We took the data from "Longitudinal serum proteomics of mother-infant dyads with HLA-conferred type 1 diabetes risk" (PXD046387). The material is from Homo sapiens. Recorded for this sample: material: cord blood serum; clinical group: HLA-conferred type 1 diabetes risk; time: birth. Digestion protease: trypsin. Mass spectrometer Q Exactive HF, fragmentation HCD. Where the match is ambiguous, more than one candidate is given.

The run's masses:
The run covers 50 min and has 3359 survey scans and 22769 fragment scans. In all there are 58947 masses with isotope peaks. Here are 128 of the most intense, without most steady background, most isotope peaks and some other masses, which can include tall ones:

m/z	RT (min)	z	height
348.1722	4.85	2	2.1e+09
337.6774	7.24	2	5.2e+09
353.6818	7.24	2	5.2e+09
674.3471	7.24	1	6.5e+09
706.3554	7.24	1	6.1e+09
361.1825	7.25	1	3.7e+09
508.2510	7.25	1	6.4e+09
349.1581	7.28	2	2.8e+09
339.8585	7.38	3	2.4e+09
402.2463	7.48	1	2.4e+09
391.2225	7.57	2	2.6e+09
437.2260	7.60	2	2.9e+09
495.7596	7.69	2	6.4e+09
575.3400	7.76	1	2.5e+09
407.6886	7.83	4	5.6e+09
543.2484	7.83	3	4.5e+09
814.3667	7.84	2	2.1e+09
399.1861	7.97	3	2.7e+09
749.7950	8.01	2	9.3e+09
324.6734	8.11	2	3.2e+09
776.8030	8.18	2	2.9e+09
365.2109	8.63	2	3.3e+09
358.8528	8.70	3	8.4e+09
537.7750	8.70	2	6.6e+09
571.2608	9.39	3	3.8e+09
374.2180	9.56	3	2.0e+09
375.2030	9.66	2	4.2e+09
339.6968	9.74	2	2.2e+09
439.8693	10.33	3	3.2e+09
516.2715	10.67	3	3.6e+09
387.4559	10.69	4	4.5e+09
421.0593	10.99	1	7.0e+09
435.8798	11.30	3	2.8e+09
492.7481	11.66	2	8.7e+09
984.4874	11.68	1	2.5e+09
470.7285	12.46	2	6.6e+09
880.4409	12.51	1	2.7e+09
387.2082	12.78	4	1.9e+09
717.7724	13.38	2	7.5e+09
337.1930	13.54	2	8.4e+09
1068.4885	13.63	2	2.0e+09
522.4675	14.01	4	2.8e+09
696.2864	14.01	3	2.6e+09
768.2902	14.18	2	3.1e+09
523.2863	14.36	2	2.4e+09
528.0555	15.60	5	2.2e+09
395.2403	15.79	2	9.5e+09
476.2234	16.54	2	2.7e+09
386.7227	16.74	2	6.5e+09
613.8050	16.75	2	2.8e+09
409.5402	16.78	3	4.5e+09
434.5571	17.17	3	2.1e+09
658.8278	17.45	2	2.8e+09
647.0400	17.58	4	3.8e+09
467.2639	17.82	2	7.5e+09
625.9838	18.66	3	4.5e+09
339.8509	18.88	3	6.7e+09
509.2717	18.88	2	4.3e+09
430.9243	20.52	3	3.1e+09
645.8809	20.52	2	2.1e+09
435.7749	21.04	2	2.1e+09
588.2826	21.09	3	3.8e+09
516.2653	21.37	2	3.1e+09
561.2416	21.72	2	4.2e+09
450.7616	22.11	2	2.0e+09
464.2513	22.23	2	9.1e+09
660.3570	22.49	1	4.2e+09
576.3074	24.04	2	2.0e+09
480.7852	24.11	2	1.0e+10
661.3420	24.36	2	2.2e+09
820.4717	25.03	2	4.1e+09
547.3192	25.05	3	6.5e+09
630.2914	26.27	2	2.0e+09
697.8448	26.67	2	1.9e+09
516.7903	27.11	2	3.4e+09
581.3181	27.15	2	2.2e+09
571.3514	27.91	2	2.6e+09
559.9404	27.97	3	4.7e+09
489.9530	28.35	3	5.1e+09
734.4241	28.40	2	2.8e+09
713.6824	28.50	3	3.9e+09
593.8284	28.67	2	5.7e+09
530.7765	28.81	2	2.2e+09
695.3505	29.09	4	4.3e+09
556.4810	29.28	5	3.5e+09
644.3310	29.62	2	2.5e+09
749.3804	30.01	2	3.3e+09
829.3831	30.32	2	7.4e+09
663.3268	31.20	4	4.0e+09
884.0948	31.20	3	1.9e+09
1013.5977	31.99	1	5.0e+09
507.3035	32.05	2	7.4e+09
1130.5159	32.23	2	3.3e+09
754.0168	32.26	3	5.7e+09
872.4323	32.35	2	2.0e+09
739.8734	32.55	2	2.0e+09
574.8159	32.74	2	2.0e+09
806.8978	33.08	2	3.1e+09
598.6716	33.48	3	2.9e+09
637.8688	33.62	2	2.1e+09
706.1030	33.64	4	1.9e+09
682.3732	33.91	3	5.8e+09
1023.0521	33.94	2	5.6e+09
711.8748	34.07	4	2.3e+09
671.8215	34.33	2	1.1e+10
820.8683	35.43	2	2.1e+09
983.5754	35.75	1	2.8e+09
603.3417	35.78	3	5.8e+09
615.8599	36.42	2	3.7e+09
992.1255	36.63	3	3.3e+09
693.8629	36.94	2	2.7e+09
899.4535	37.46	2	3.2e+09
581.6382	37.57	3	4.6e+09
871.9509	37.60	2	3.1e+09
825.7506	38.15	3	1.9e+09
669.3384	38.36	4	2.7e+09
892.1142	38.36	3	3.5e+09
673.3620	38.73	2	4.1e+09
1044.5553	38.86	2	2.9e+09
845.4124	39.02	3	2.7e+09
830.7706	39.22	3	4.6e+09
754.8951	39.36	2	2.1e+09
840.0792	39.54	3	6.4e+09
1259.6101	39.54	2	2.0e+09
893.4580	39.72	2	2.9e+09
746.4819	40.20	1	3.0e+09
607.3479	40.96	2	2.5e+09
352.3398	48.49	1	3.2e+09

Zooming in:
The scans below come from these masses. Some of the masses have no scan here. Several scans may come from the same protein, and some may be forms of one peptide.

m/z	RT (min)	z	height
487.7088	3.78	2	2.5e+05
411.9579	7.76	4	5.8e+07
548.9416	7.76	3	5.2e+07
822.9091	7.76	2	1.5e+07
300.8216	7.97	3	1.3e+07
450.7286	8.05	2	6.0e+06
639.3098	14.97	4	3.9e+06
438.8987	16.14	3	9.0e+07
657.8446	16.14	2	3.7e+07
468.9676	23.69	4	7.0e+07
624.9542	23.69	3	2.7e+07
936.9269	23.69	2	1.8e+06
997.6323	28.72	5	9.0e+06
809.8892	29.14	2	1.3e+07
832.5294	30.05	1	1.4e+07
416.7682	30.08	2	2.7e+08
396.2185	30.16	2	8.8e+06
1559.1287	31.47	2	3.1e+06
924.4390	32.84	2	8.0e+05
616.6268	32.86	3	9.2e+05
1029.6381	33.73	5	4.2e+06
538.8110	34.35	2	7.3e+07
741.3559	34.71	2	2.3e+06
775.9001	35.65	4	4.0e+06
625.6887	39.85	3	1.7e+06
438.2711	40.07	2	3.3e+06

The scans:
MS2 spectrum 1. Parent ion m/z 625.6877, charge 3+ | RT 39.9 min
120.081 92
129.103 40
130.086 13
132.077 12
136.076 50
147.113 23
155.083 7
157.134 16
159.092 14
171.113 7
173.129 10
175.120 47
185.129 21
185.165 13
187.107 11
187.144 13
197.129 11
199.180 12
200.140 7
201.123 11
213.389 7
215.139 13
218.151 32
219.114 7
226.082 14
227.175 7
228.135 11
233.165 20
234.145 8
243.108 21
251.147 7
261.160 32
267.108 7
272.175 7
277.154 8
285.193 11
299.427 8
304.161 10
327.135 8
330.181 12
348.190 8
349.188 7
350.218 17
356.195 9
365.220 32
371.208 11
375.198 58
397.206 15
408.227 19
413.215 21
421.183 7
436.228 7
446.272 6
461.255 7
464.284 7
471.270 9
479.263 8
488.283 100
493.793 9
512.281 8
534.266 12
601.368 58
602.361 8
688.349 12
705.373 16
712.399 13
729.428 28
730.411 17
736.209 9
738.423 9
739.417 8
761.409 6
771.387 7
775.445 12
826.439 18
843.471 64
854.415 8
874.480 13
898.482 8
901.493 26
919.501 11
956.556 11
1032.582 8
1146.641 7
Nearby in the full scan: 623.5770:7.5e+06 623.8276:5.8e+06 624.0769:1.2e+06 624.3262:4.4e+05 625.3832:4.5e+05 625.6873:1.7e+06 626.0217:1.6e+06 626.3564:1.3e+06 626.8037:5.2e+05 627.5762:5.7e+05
Peptide candidates:
1. [Carbamyl]-KLWAYLTINQLLAER, less likely
2. K[Carbamyl]LWAYLTINQLLAER, less likely
The doubt is over which residue is modified.
Source protein: Inter-alpha-trypsin inhibitor heavy chain H2 (ITIH2, P19823), if the peptide is right
Fragment annotation for the first candidate:
- 136.076: imm. Y
- 157.134: int LA-CO
- 159.092: imm. W
- 175.120: y1
- 185.129: int LA
- 187.144: int LT-CO
- 197.129: int LT-H2O
- 199.180: int LL-CO
- 200.140: int IN-CO
- 215.139: int LT
- 227.175: int LL
- 228.135: int IN
- 243.108: int NQ
- 277.154: int YL
- 285.193: b2
- 304.161: y2
- 348.190: int AYL
- 356.195: int INQ
- 365.220: y6^2
- 371.208: int LWA
- 375.198: y3
- 471.270: b3
- 488.283: y4
- 601.368: y5
- 688.349: b5-NH3
- 705.373: b5
- 712.399: y6-NH3
- 729.428: y6
- 826.439: y7-NH3
- 843.471: y7
- 901.493: b7-H2O
- 919.501: b7
- 956.556: y8
- 1032.582: b8
- 1146.641: b9

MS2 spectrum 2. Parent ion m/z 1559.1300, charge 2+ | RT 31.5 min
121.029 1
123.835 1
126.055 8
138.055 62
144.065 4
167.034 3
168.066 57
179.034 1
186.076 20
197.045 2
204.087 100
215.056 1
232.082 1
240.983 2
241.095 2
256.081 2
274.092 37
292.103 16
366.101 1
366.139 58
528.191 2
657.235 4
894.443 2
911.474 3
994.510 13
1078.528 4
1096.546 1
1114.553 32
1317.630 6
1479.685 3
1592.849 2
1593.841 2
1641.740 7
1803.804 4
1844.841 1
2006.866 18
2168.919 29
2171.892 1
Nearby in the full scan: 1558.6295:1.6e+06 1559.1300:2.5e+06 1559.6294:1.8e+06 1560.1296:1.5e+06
Peptide candidates: unknown

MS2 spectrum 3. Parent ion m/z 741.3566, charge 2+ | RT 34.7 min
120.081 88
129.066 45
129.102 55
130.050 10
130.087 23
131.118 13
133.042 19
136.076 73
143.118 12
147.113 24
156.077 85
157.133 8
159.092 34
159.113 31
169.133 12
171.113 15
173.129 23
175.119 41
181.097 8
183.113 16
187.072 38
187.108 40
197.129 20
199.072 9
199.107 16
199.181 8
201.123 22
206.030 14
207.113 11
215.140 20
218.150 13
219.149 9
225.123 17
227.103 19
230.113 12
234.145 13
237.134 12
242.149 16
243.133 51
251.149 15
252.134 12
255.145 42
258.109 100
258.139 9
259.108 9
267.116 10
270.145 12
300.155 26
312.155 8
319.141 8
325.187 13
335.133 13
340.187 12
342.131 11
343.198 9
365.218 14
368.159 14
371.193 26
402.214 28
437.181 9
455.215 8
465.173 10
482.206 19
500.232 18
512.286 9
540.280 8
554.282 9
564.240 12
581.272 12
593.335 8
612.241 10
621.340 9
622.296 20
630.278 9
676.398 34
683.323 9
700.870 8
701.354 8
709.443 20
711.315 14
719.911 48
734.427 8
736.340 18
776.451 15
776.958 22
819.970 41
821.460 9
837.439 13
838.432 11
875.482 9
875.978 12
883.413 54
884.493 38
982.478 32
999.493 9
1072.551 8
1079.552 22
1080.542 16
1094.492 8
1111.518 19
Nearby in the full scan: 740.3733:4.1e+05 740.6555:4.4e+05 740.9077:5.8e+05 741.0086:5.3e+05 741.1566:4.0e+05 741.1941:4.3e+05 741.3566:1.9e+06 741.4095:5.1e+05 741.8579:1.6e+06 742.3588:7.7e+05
Peptide candidates:
1. AGELEVFNGYFVH, almost certain
Source protein: Inter-alpha-trypsin inhibitor heavy chain H2 (ITIH2, P19823)
Fragment annotation:
- 120.081: imm. F
- 129.066: b2
- 136.076: imm. Y
- 156.077: y1
- 230.113: a3
- 237.134: y2-H2O
- 255.145: y2
- 258.109: b3
- 300.155: int GEL
- 319.141: int FNG
- 335.133: int NGY
- 343.198: a4
- 368.159: int GYF
- 371.193: b4
- 402.214: y3
- 482.206: int FNGY
- 500.232: b5
- 622.296: y5
- 736.340: y6
- 883.413: y7
- 982.478: y8
- 1094.492: y9-NH3
- 1111.518: y9

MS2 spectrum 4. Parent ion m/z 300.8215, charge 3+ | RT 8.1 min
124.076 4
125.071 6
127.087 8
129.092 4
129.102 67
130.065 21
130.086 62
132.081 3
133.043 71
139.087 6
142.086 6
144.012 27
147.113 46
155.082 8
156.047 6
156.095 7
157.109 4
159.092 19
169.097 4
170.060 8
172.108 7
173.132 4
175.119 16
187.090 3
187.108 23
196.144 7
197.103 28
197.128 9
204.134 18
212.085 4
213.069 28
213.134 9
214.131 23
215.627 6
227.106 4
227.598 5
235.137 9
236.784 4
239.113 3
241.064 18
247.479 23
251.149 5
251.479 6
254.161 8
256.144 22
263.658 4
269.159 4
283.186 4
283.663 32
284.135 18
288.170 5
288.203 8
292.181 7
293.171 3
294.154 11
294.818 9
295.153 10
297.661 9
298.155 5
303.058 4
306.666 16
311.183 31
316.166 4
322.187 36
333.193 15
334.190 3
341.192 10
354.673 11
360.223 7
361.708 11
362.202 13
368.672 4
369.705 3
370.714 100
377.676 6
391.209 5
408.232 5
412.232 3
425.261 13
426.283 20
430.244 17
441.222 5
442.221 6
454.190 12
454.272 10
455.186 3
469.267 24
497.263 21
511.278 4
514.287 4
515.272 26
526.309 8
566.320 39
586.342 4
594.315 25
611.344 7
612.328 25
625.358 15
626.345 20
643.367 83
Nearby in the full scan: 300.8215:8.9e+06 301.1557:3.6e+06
Peptide candidates:
1. C[Carbamidomethyl]PGRPWK, almost certain
Source protein: Kininogen-1 (KNG1, P01042)
Fragment annotation:
- 129.102: y1-H2O
- 130.086: y1-NH3
- 133.043: a1
- 147.113: y1
- 159.092: imm. W
- 215.627: y3^2
- 227.106: b4-H2O^2
- 227.598: b4-NH3^2
- 247.479: y6^3
- 294.818: prec-H2O^3
- 295.153: prec-H2O^3 13C
- 311.183: int PGR
- 316.166: y2-NH3
- 322.187: y5^2
- 333.193: y2
- 362.202: y6-NH3^2
- 368.672: b6-H2O^2
- 370.714: y6^2
- 377.676: b6^2
- 412.232: y3-H2O
- 430.244: y3
- 454.190: b4-NH3
- 497.263: int GRPW
- 586.342: y4
- 594.315: int PGRPW
- 626.345: y5-NH3
- 643.367: y5

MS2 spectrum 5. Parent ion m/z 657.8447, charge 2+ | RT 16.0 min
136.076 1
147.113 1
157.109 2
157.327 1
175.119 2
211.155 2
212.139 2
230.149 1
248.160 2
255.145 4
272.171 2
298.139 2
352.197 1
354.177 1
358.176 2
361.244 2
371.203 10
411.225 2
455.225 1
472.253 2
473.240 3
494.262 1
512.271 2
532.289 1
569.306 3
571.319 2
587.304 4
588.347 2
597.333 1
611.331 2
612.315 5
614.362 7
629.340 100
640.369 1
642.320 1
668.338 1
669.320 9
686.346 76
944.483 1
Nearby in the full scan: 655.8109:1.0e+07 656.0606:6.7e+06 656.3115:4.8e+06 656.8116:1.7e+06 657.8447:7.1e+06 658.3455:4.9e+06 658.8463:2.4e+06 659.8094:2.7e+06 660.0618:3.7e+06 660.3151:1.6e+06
Peptide candidates:
1. RVDTVDPPYPR, almost certain
Source protein: Vitronectin (VTN, P04004)
Fragment annotation:
- 136.076: imm. Y
- 157.109: y1-H2O
- 175.119: y1
- 255.145: y2-NH3
- 272.171: y2
- 354.177: b3-NH3
- 358.176: int PPY
- 371.203: b3
- 455.225: b4-NH3
- 472.253: b4
- 532.289: y4
- 571.319: b5
- 612.315: y5-NH3
- 629.340: y5
- 668.338: b6-H2O
- 669.320: b6-NH3
- 686.346: b6
- 944.483: y8

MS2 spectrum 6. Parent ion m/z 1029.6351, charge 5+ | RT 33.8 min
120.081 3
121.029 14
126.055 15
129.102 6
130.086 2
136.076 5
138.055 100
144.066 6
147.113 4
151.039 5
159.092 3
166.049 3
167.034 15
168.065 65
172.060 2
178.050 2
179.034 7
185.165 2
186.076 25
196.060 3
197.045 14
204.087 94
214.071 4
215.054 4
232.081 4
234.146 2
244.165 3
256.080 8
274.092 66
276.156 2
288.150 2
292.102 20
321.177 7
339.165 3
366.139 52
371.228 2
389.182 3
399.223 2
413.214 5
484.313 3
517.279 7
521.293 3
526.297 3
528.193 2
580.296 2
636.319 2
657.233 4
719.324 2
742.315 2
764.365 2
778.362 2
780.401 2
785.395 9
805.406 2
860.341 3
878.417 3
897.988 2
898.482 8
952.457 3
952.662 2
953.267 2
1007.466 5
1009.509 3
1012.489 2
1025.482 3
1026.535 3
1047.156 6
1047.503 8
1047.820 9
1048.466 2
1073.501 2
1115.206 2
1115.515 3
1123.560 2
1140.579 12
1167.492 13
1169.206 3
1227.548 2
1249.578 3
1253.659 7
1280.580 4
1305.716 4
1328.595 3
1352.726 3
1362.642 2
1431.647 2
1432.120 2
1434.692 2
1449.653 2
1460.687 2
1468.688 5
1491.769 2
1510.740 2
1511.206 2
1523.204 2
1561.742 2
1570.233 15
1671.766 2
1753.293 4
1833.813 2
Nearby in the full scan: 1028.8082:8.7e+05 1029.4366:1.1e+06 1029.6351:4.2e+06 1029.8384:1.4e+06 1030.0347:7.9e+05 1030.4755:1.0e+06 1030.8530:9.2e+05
Peptide candidates:
1. LKELPGVC[Carbamidomethyl]NETMMALWEEC[Carbamidomethyl]KPC[Carbamidomethyl]LK carrying about 2206 Da of N-glycan of unsettled composition, taking the precursor as the M+2 isotope peak, highly likely
Source protein: Clusterin (CLU, P10909)
Fragment annotation:
- 129.102: y1-H2O
- 130.086: y1-NH3
- 138.055: ox HexNAc fragment
- 144.066: ox HexNAc fragment
- 147.113: y1
- 159.092: imm. W
- 168.065: ox HexNAc-2H2O
- 186.076: ox HexNAc-H2O
- 204.087: ox HexNAc
- 234.146: b4-NH3^2
- 274.092: ox NeuAc-H2O
- 292.102: ox NeuAc
- 366.139: ox HexHexNAc
- 371.228: b3
- 484.313: b4
- 517.279: y4
- 528.193: ox Hex2HexNAc
- 657.233: ox HexHexNAcNeuAc
- 805.406: y6
- 1047.156: Y1^3
- 1123.560: b10-NH3
- 1140.579: b10
- 1249.578: y9
- 1362.642: y10
- 1468.688: Y0^2
- 1570.233: Y1^2
- 1671.766: Y2^2
- 1833.813: Y4^2

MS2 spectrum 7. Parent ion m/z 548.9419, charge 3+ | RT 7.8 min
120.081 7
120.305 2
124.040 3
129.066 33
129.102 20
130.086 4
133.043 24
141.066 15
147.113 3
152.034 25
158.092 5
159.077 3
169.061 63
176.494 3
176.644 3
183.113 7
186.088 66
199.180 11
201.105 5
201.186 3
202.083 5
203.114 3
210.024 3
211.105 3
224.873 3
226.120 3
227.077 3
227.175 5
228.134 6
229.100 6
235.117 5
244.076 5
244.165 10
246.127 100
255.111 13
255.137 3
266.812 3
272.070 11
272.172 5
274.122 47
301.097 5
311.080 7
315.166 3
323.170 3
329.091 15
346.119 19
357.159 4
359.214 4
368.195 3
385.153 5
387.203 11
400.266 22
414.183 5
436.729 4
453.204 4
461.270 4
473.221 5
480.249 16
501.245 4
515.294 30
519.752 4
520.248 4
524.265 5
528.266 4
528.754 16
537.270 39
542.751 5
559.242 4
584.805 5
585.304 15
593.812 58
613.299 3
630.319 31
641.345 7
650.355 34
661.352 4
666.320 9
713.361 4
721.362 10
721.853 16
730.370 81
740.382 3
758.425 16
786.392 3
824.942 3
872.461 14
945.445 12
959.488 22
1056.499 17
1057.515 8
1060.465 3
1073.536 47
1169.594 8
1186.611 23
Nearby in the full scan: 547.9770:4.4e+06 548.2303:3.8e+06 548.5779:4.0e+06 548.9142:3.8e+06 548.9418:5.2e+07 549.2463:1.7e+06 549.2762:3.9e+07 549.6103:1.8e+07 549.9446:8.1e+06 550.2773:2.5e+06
Peptide candidates:
1. GQC[Carbamidomethyl]IINSNKDDRPK, almost certain
Source protein: Afamin (AFM, P43652)
Fragment annotation:
- 129.102: y1-H2O
- 130.086: y1-NH3
- 133.043: imm. C(cam)
- 147.113: y1
- 158.092: a2
- 169.061: b2-NH3
- 186.088: b2
- 199.180: int II-CO
- 202.083: int NS
- 227.175: int II
- 228.134: int IN
- 244.165: y2
- 246.127: int C[Carbamidomethyl]I-CO
- 274.122: int C[Carbamidomethyl]I
- 315.166: int INS
- 329.091: b3-NH3
- 346.119: b3
- 400.266: y3
- 436.729: y7^2
- 480.249: y8^2
- 515.294: y4
- 528.266: y9-H2O^2
- 528.754: y9-NH3^2
- 537.270: y9^2
- 584.805: y10-H2O^2
- 585.304: y10-NH3^2
- 593.812: y10^2
- 613.299: y5-NH3
- 630.319: y5
- 641.345: y11-H2O^2
- 650.355: y11^2
- 721.362: y12-H2O^2
- 721.853: y12-NH3^2
- 730.370: y12^2
- 758.425: y6
- 872.461: y7
- 959.488: y8
- 1056.499: y9-NH3
- 1073.536: y9
- 1169.594: y10-NH3
- 1186.611: y10

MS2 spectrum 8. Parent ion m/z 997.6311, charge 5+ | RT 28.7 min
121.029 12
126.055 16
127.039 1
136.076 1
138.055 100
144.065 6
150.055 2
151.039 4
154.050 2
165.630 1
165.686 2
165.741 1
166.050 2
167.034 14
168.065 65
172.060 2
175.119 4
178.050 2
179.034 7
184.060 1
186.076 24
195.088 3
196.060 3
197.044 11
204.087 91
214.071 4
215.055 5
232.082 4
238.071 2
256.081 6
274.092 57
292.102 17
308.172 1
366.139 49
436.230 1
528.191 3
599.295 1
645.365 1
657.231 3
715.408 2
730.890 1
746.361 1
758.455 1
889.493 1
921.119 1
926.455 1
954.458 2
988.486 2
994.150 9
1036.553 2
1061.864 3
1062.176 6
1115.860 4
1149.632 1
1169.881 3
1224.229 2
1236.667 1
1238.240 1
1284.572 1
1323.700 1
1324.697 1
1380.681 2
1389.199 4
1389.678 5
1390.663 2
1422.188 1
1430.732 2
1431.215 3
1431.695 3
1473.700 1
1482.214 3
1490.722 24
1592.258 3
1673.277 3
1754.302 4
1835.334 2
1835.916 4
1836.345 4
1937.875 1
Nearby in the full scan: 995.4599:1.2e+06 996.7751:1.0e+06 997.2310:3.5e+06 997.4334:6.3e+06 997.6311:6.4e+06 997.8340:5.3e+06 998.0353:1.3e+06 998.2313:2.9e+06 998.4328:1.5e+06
Peptide candidates:
1. HGIQYFNN[Glycan:HexNAc4Hex5NeuAc2]NTQHSSLFMLNEVKR isolated at M+2, highly likely
Source protein: Kininogen-1 (KNG1, P01042)
Fragment annotation:
- 136.076: imm. Y
- 138.055: ox HexNAc fragment
- 144.065: ox HexNAc fragment
- 168.065: ox HexNAc-2H2O
- 175.119: y1
- 186.076: ox HexNAc-H2O
- 195.088: b2
- 204.087: ox HexNAc
- 274.092: ox NeuAc-H2O
- 292.102: ox NeuAc
- 308.172: b3
- 366.139: ox HexHexNAc
- 436.230: b4
- 528.191: ox Hex2HexNAc
- 599.295: b5
- 645.365: y5
- 657.231: ox HexHexNAcNeuAc
- 730.890: y12^2
- 746.361: b6
- 758.455: y6
- 889.493: y7
- 926.455: Y0^3
- 994.150: Y1^3
- 1036.553: y8
- 1061.864: Y2^3
- 1115.860: Y3^3
- 1149.632: y9
- 1169.881: Y4^3
- 1236.667: y10
- 1323.700: y11
- 1324.697: y11 13C
- 1389.199: Y0^2
- 1490.722: Y1^2
- 1592.258: Y2^2
- 1673.277: Y3^2
- 1754.302: Y4^2
- 1835.334: Y5^2

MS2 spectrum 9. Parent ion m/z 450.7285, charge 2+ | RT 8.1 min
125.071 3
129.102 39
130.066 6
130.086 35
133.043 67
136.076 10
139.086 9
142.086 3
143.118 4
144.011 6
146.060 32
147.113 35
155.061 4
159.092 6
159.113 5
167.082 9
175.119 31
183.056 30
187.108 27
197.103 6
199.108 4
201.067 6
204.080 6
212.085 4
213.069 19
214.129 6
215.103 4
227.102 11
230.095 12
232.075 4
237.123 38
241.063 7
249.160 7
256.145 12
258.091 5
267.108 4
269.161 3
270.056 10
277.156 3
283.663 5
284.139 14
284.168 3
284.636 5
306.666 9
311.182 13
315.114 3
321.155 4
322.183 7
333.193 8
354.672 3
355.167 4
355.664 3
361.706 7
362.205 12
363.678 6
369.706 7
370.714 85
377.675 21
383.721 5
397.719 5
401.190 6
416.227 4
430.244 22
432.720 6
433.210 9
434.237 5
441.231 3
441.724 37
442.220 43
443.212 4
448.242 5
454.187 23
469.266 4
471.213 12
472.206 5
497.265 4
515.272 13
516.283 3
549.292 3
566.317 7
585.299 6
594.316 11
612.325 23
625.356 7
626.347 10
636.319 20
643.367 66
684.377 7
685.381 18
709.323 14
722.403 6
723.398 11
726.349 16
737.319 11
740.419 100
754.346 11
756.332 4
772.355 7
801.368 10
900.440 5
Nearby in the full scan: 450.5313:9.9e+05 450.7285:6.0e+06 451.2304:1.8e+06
The same neutral mass as scan 4, in a different charge state and at about the same time. The peaks in common include scan 4's b6^2, y1, y2, y3, y5, y5^2 and y6^2.
Peptide candidates:
1. C[Carbamidomethyl]PGRPWK, almost certain
Source protein: Kininogen-1 (KNG1, P01042)
Fragment annotation:
- 129.102: y1-H2O
- 130.086: y1-NH3
- 133.043: a1
- 147.113: y1
- 159.092: imm. W
- 214.129: int GR
- 227.102: b4-H2O^2
- 230.095: a2
- 256.145: int PW-CO
- 258.091: b2
- 284.139: int PW
- 284.636: b5^2
- 311.182: int PGR
- 315.114: b3
- 322.183: y5^2
- 333.193: y2
- 370.714: y6^2
- 377.675: b6^2
- 430.244: y3
- 441.724: prec-H2O^2
- 442.220: prec-NH3^2
- 454.187: b4-NH3
- 471.213: b4
- 497.265: int GRPW
- 594.316: int PGRPW
- 626.347: y5-NH3
- 643.367: y5
- 723.398: y6-NH3
- 726.349: a6
- 737.319: b6-NH3
- 740.419: y6
- 754.346: b6

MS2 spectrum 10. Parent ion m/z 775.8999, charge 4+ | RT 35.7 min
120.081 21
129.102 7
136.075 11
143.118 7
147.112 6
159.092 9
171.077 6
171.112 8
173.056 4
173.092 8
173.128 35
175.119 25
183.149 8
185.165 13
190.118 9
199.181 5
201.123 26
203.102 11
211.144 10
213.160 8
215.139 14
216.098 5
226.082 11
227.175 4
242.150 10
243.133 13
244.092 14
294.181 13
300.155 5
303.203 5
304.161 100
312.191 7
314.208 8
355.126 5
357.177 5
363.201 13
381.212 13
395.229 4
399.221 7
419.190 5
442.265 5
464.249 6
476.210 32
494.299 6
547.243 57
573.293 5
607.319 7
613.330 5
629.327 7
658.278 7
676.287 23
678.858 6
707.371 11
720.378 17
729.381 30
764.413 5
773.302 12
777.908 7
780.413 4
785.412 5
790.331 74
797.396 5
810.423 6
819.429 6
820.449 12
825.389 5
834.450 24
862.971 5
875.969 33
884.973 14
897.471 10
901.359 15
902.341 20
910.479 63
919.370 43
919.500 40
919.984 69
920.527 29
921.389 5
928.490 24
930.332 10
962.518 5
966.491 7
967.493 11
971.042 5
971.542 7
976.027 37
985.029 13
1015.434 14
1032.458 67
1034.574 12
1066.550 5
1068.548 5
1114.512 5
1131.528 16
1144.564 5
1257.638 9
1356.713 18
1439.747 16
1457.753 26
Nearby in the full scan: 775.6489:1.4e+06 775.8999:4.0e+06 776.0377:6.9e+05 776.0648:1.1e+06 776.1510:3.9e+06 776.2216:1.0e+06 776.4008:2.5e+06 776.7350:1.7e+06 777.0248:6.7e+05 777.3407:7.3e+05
Peptide candidates: not identified

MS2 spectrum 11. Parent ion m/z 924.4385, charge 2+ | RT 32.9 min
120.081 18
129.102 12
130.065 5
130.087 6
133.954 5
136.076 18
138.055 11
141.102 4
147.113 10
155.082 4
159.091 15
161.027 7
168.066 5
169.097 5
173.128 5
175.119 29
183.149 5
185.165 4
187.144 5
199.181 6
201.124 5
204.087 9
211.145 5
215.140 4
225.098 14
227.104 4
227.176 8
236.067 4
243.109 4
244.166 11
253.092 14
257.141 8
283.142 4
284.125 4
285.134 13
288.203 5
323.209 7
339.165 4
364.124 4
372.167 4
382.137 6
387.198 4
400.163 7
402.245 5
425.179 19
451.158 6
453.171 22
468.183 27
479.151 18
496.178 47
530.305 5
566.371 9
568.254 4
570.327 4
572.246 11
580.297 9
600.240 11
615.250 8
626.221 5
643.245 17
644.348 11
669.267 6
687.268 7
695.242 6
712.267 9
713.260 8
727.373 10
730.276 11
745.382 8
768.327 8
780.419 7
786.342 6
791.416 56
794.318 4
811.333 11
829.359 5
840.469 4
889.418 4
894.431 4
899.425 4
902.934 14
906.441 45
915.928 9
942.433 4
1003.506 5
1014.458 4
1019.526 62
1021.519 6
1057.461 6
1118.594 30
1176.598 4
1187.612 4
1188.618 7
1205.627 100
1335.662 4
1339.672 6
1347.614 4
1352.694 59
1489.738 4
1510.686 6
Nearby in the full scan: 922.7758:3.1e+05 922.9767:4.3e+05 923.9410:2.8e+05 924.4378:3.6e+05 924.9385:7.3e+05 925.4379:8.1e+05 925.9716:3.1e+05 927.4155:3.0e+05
Peptide candidates:
1. [Carbamyl]-AEDHFSVIDFNQNIR, highly likely
Source protein: Inter-alpha-trypsin inhibitor heavy chain H2 (ITIH2, P19823)
Fragment annotation:
- 120.081: imm. F
- 175.119: y1
- 225.098: int DH-CO
- 243.109: int NQ
- 253.092: int DH
- 257.141: int HF-CO
- 285.134: int HF
- 288.203: y2
- 364.124: int EDH-H2O
- 372.167: int HFS
- 382.137: int EDH
- 400.163: int DHF
- 402.245: y3
- 468.183: a4
- 496.178: b4
- 530.305: y4
- 615.250: a5
- 643.245: b5
- 644.348: y5
- 712.267: b6-H2O
- 730.276: b6
- 745.382: y12^2
- 791.416: y6
- 811.333: b7-H2O
- 889.418: y7-NH3
- 906.441: y7
- 915.928: prec-NH3^2
- 942.433: b8
- 1019.526: y8
- 1057.461: b9
- 1118.594: y9
- 1187.612: y10-H2O
- 1205.627: y10
- 1335.662: y11-NH3
- 1352.694: y11

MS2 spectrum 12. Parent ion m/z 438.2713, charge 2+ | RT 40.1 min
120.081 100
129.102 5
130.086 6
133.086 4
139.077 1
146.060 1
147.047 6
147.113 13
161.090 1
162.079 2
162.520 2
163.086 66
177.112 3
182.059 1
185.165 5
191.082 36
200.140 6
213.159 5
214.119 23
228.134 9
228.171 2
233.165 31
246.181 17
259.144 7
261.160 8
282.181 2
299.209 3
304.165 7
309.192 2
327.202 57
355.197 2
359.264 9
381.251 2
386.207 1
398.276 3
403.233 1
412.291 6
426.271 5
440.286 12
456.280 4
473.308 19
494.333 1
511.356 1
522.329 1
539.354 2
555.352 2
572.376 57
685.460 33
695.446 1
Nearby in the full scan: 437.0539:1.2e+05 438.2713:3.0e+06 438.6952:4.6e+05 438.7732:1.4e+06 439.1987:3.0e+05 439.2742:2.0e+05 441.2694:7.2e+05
Peptide candidates:
1. [Carbamyl]-FLVNLVK, highly likely
Source protein: Afamin (AFM, P43652)
Fragment annotation:
- 120.081: imm. F
- 129.102: y1-H2O
- 130.086: y1-NH3
- 147.113: y1
- 163.086: a1
- 185.165: int LV-CO
- 191.082: b1
- 200.140: int NL-CO
- 213.159: int LV
- 214.119: int VN
- 228.134: int NL
- 228.171: y2-H2O
- 246.181: y2
- 304.165: b2
- 327.202: int LVN
- 359.264: y3
- 403.233: b3
- 426.271: int VNLV
- 440.286: int LVNL
- 456.280: y4-NH3
- 473.308: y4
- 555.352: y5-NH3
- 572.376: y5
- 685.460: y6

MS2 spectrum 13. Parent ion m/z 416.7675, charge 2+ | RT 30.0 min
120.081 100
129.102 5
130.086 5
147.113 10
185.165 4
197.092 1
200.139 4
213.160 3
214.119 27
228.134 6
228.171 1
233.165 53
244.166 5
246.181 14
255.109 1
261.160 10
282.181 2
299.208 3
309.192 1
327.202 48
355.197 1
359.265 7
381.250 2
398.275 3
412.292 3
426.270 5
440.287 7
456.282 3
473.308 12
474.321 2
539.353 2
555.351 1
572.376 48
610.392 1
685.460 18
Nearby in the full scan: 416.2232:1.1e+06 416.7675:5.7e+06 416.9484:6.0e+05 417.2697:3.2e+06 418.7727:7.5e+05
Compared with scan 12, this peptide measures about 43.01 Da lighter. The peaks in common include that scan's y1, y2, y3, y4, y5 and y6. Shifted by that mass: that scan's b2 to 261.160.
Peptide candidates:
1. FLVNLVK, almost certain
Source protein: Afamin (AFM, P43652)
Fragment annotation:
- 120.081: imm. F
- 129.102: y1-H2O
- 130.086: y1-NH3
- 147.113: y1
- 185.165: int LV-CO
- 200.139: int NL-CO
- 213.160: int LV
- 214.119: int VN
- 228.134: int NL
- 228.171: y2-H2O
- 233.165: a2
- 246.181: y2
- 261.160: b2
- 327.202: int LVN
- 359.265: y3
- 426.270: int VNLV
- 440.287: int LVNL
- 456.282: y4-NH3
- 473.308: y4
- 555.351: y5-NH3
- 572.376: y5
- 685.460: y6

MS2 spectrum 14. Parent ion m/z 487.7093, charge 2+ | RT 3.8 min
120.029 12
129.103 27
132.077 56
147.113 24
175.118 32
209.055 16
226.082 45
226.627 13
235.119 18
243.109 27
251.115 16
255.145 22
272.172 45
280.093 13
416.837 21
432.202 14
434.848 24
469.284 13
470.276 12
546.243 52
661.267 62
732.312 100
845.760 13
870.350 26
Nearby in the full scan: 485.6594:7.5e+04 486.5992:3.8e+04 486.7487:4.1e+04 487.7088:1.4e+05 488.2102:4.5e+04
Peptide candidates:
1. NQADNC[Carbamidomethyl]PR, almost certain
Source protein: Cartilage oligomeric matrix protein (COMP, P49747)
Fragment annotation:
- 175.118: y1
- 226.082: b2-NH3
- 243.109: b2
- 255.145: y2-NH3
- 272.172: y2
- 432.202: y3
- 546.243: y4
- 661.267: y5
- 732.312: y6

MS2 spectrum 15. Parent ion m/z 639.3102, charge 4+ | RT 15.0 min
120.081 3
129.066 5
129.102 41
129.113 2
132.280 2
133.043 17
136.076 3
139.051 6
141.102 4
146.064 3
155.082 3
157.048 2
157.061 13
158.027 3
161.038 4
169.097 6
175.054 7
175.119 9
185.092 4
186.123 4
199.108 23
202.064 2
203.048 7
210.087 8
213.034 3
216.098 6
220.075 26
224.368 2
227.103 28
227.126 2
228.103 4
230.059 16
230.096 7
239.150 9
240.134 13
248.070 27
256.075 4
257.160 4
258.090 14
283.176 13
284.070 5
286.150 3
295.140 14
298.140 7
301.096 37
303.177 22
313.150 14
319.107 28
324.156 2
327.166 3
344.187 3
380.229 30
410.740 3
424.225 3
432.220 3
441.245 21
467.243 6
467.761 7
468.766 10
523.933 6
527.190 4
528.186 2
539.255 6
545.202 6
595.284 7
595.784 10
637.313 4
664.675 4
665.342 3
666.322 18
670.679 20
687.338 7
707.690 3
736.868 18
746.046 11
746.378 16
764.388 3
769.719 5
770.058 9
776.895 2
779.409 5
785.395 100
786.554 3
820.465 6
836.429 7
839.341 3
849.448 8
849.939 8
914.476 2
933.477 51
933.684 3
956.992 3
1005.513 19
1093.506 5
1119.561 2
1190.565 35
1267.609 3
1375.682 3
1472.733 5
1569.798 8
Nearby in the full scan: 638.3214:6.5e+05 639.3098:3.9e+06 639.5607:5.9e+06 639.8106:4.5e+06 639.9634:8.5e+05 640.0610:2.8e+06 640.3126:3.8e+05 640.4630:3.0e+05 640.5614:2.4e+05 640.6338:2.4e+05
Peptide candidates:
1. C[Carbamidomethyl]SAPEPSQKPPGKPC[Carbamidomethyl]PGLAYEQR, almost certain
Source protein: Properdin (CFP, P27918)
Fragment annotation:
- 129.113: imm. R
- 133.043: a1
- 136.076: imm. Y
- 141.102: int AP-CO
- 155.082: int PG
- 169.097: int AP
- 175.119: y1
- 185.092: int PS
- 186.123: int GK
- 199.108: int PE-CO
- 216.098: int SQ
- 220.075: a2
- 227.103: int PE
- 230.059: b2-H2O
- 230.096: int PC[Carbamidomethyl]-CO
- 248.070: b2
- 257.160: int QK
- 258.090: int PC[Carbamidomethyl]
- 283.176: int PGK
- 286.150: y2-NH3
- 295.140: int PSQ-H2O
- 298.140: int APE
- 301.096: b3-H2O
- 303.177: y2
- 313.150: int PSQ
- 319.107: b3
- 324.156: int PEP
- 380.229: int KPPG
- 432.220: y3
- 441.245: int PSQK
- 467.243: y8^2
- 523.933: y14^3
- 527.190: b5-H2O
- 545.202: b5
- 595.284: y4
- 595.784: y10^2
- 637.313: int PPGKPC[Carbamidomethyl]
- 666.322: y5
- 670.679: y18^3
- 736.868: y13^2
- 746.046: y20^3
- 746.378: y20^3 13C
- 769.719: y21^3
- 770.058: y21^3 13C
- 779.409: y6
- 785.395: y14^2
- 836.429: y7
- 839.341: b8-H2O
- 849.448: y15^2
- 933.477: y8
- 956.992: y17^2
- 1005.513: y18^2
- 1093.506: y9
- 1190.565: y10
- 1375.682: y12
- 1472.733: y13
- 1569.798: y14

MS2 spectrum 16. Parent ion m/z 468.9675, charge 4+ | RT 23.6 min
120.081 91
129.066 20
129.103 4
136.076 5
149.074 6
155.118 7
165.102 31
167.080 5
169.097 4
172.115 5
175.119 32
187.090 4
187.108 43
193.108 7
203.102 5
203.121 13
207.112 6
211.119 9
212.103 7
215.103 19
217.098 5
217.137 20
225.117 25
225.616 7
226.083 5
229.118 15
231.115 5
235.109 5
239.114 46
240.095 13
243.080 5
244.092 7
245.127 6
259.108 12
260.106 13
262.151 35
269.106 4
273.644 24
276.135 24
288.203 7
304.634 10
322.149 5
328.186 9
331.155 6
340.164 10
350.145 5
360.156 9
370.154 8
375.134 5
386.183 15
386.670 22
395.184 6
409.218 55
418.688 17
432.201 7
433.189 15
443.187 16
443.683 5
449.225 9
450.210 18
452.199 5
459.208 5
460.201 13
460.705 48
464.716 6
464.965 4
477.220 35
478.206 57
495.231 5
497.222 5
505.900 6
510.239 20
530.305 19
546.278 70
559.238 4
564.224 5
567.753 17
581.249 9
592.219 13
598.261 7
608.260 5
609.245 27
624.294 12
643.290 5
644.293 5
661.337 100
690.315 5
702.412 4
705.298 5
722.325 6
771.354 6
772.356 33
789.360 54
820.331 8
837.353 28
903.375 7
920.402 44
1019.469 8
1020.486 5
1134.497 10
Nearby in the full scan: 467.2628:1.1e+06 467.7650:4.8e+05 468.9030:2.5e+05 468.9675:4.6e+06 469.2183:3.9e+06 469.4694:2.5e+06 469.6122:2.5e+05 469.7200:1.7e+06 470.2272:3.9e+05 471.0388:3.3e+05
Peptide candidates:
1. QQTHMLDVMQDHFSR, almost certain
Source protein: Clusterin (CLU, P10909)
Fragment annotation:
- 120.081: imm. F
- 175.119: y1
- 187.108: int DV-CO
- 203.121: int VM-CO
- 207.112: int FS-CO
- 215.103: int DV
- 217.098: int FS-H2O
- 229.118: int LD
- 231.115: int VM
- 235.109: int FS
- 239.114: b2-H2O
- 240.095: b2-NH3
- 244.092: int QD
- 245.127: y2-NH3
- 260.106: int MQ
- 262.151: y2
- 269.106: int HM
- 273.644: y4^2
- 304.634: b5-H2O^2
- 322.149: y5-H2O^2
- 328.186: int LDV
- 331.155: y5^2
- 340.164: b3-H2O
- 360.156: int MLD
- 370.154: int THM
- 375.134: int MQD
- 386.183: y6-H2O^2
- 386.670: y6-NH3^2
- 395.184: y6^2
- 409.218: y3
- 418.688: b7-H2O^2
- 460.705: y7^2
- 464.716: prec-NH3^4
- 464.965: prec-NH3^4 13C
- 478.206: b4-NH3
- 495.231: b4
- 505.900: y12^3
- 510.239: y8^2
- 546.278: y4
- 559.238: y9-NH3^2
- 567.753: y9^2
- 598.261: b10-NH3^2
- 608.260: b5-H2O
- 609.245: b5-NH3
- 624.294: y10^2
- 643.290: y5-H2O
- 722.325: b6-NH3
- 771.354: y6-H2O
- 789.360: y6
- 837.353: b7-NH3
- 903.375: y7-NH3
- 920.402: y7
- 1019.469: y8
- 1134.497: y9

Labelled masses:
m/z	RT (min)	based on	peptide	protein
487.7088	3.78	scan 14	NQADNC[Carbamidomethyl]PR	COMP
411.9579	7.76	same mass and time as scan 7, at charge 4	GQC[Carbamidomethyl]IINSNKDDRPK	AFM
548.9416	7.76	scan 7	GQC[Carbamidomethyl]IINSNKDDRPK	AFM
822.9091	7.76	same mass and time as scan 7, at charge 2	GQC[Carbamidomethyl]IINSNKDDRPK	AFM
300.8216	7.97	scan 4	C[Carbamidomethyl]PGRPWK	KNG1
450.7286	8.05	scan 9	C[Carbamidomethyl]PGRPWK	KNG1
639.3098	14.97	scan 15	C[Carbamidomethyl]SAPEPSQKPPGKPC[Carbamidomethyl]PGLAYEQR	CFP
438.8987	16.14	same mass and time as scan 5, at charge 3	RVDTVDPPYPR	VTN
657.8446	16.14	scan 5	RVDTVDPPYPR	VTN
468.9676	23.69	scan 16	QQTHMLDVMQDHFSR	CLU
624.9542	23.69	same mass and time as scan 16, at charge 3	QQTHMLDVMQDHFSR	CLU
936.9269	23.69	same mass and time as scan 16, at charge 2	QQTHMLDVMQDHFSR	CLU
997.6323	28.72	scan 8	HGIQYFNN[Glycan:HexNAc4Hex5NeuAc2]NTQHSSLFMLNEVKR isolated at M+2	KNG1
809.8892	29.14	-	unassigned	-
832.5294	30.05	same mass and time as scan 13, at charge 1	FLVNLVK	AFM
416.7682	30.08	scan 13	FLVNLVK	AFM
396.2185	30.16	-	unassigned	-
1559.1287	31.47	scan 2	unassigned	-
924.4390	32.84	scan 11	[Carbamyl]-AEDHFSVIDFNQNIR	ITIH2
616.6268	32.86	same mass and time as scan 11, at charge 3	[Carbamyl]-AEDHFSVIDFNQNIR	ITIH2
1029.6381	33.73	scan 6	LKELPGVC[Carbamidomethyl]NETMMALWEEC[Carbamidomethyl]KPC[Carbamidomethyl]LK plus an N-glycan near 2206 Da; its composition is open, taking the precursor as the M+2 isotope peak	CLU
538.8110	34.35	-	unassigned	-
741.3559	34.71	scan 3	AGELEVFNGYFVH	ITIH2
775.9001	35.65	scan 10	unassigned	-
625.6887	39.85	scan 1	[Carbamyl]-KLWAYLTINQLLAER (only a guess)	ITIH2, if the peptide is right
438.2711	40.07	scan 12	[Carbamyl]-FLVNLVK	AFM

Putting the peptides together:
- Scans 3 and 11: 2 peptides of Inter-alpha-trypsin inhibitor heavy chain H2 (ITIH2, P19823). These scans cover residues 285-297 and 342-356 of its 946 residues. Scan 1 may belong here too.
- Scans 4, 8 and 9: 2 peptides of Kininogen-1 (KNG1, P01042). These scans cover residues 162-184 and 614-620 of its 644 residues.
- Scans 6 and 16: 2 peptides of Clusterin (CLU, P10909). These scans cover residues 95-118 and 168-182 of its 449 residues.
- Scans 7, 12 and 13: 2 peptides of Afamin (AFM, P43652). These scans cover residues 311-324 and 550-556 of its 599 residues.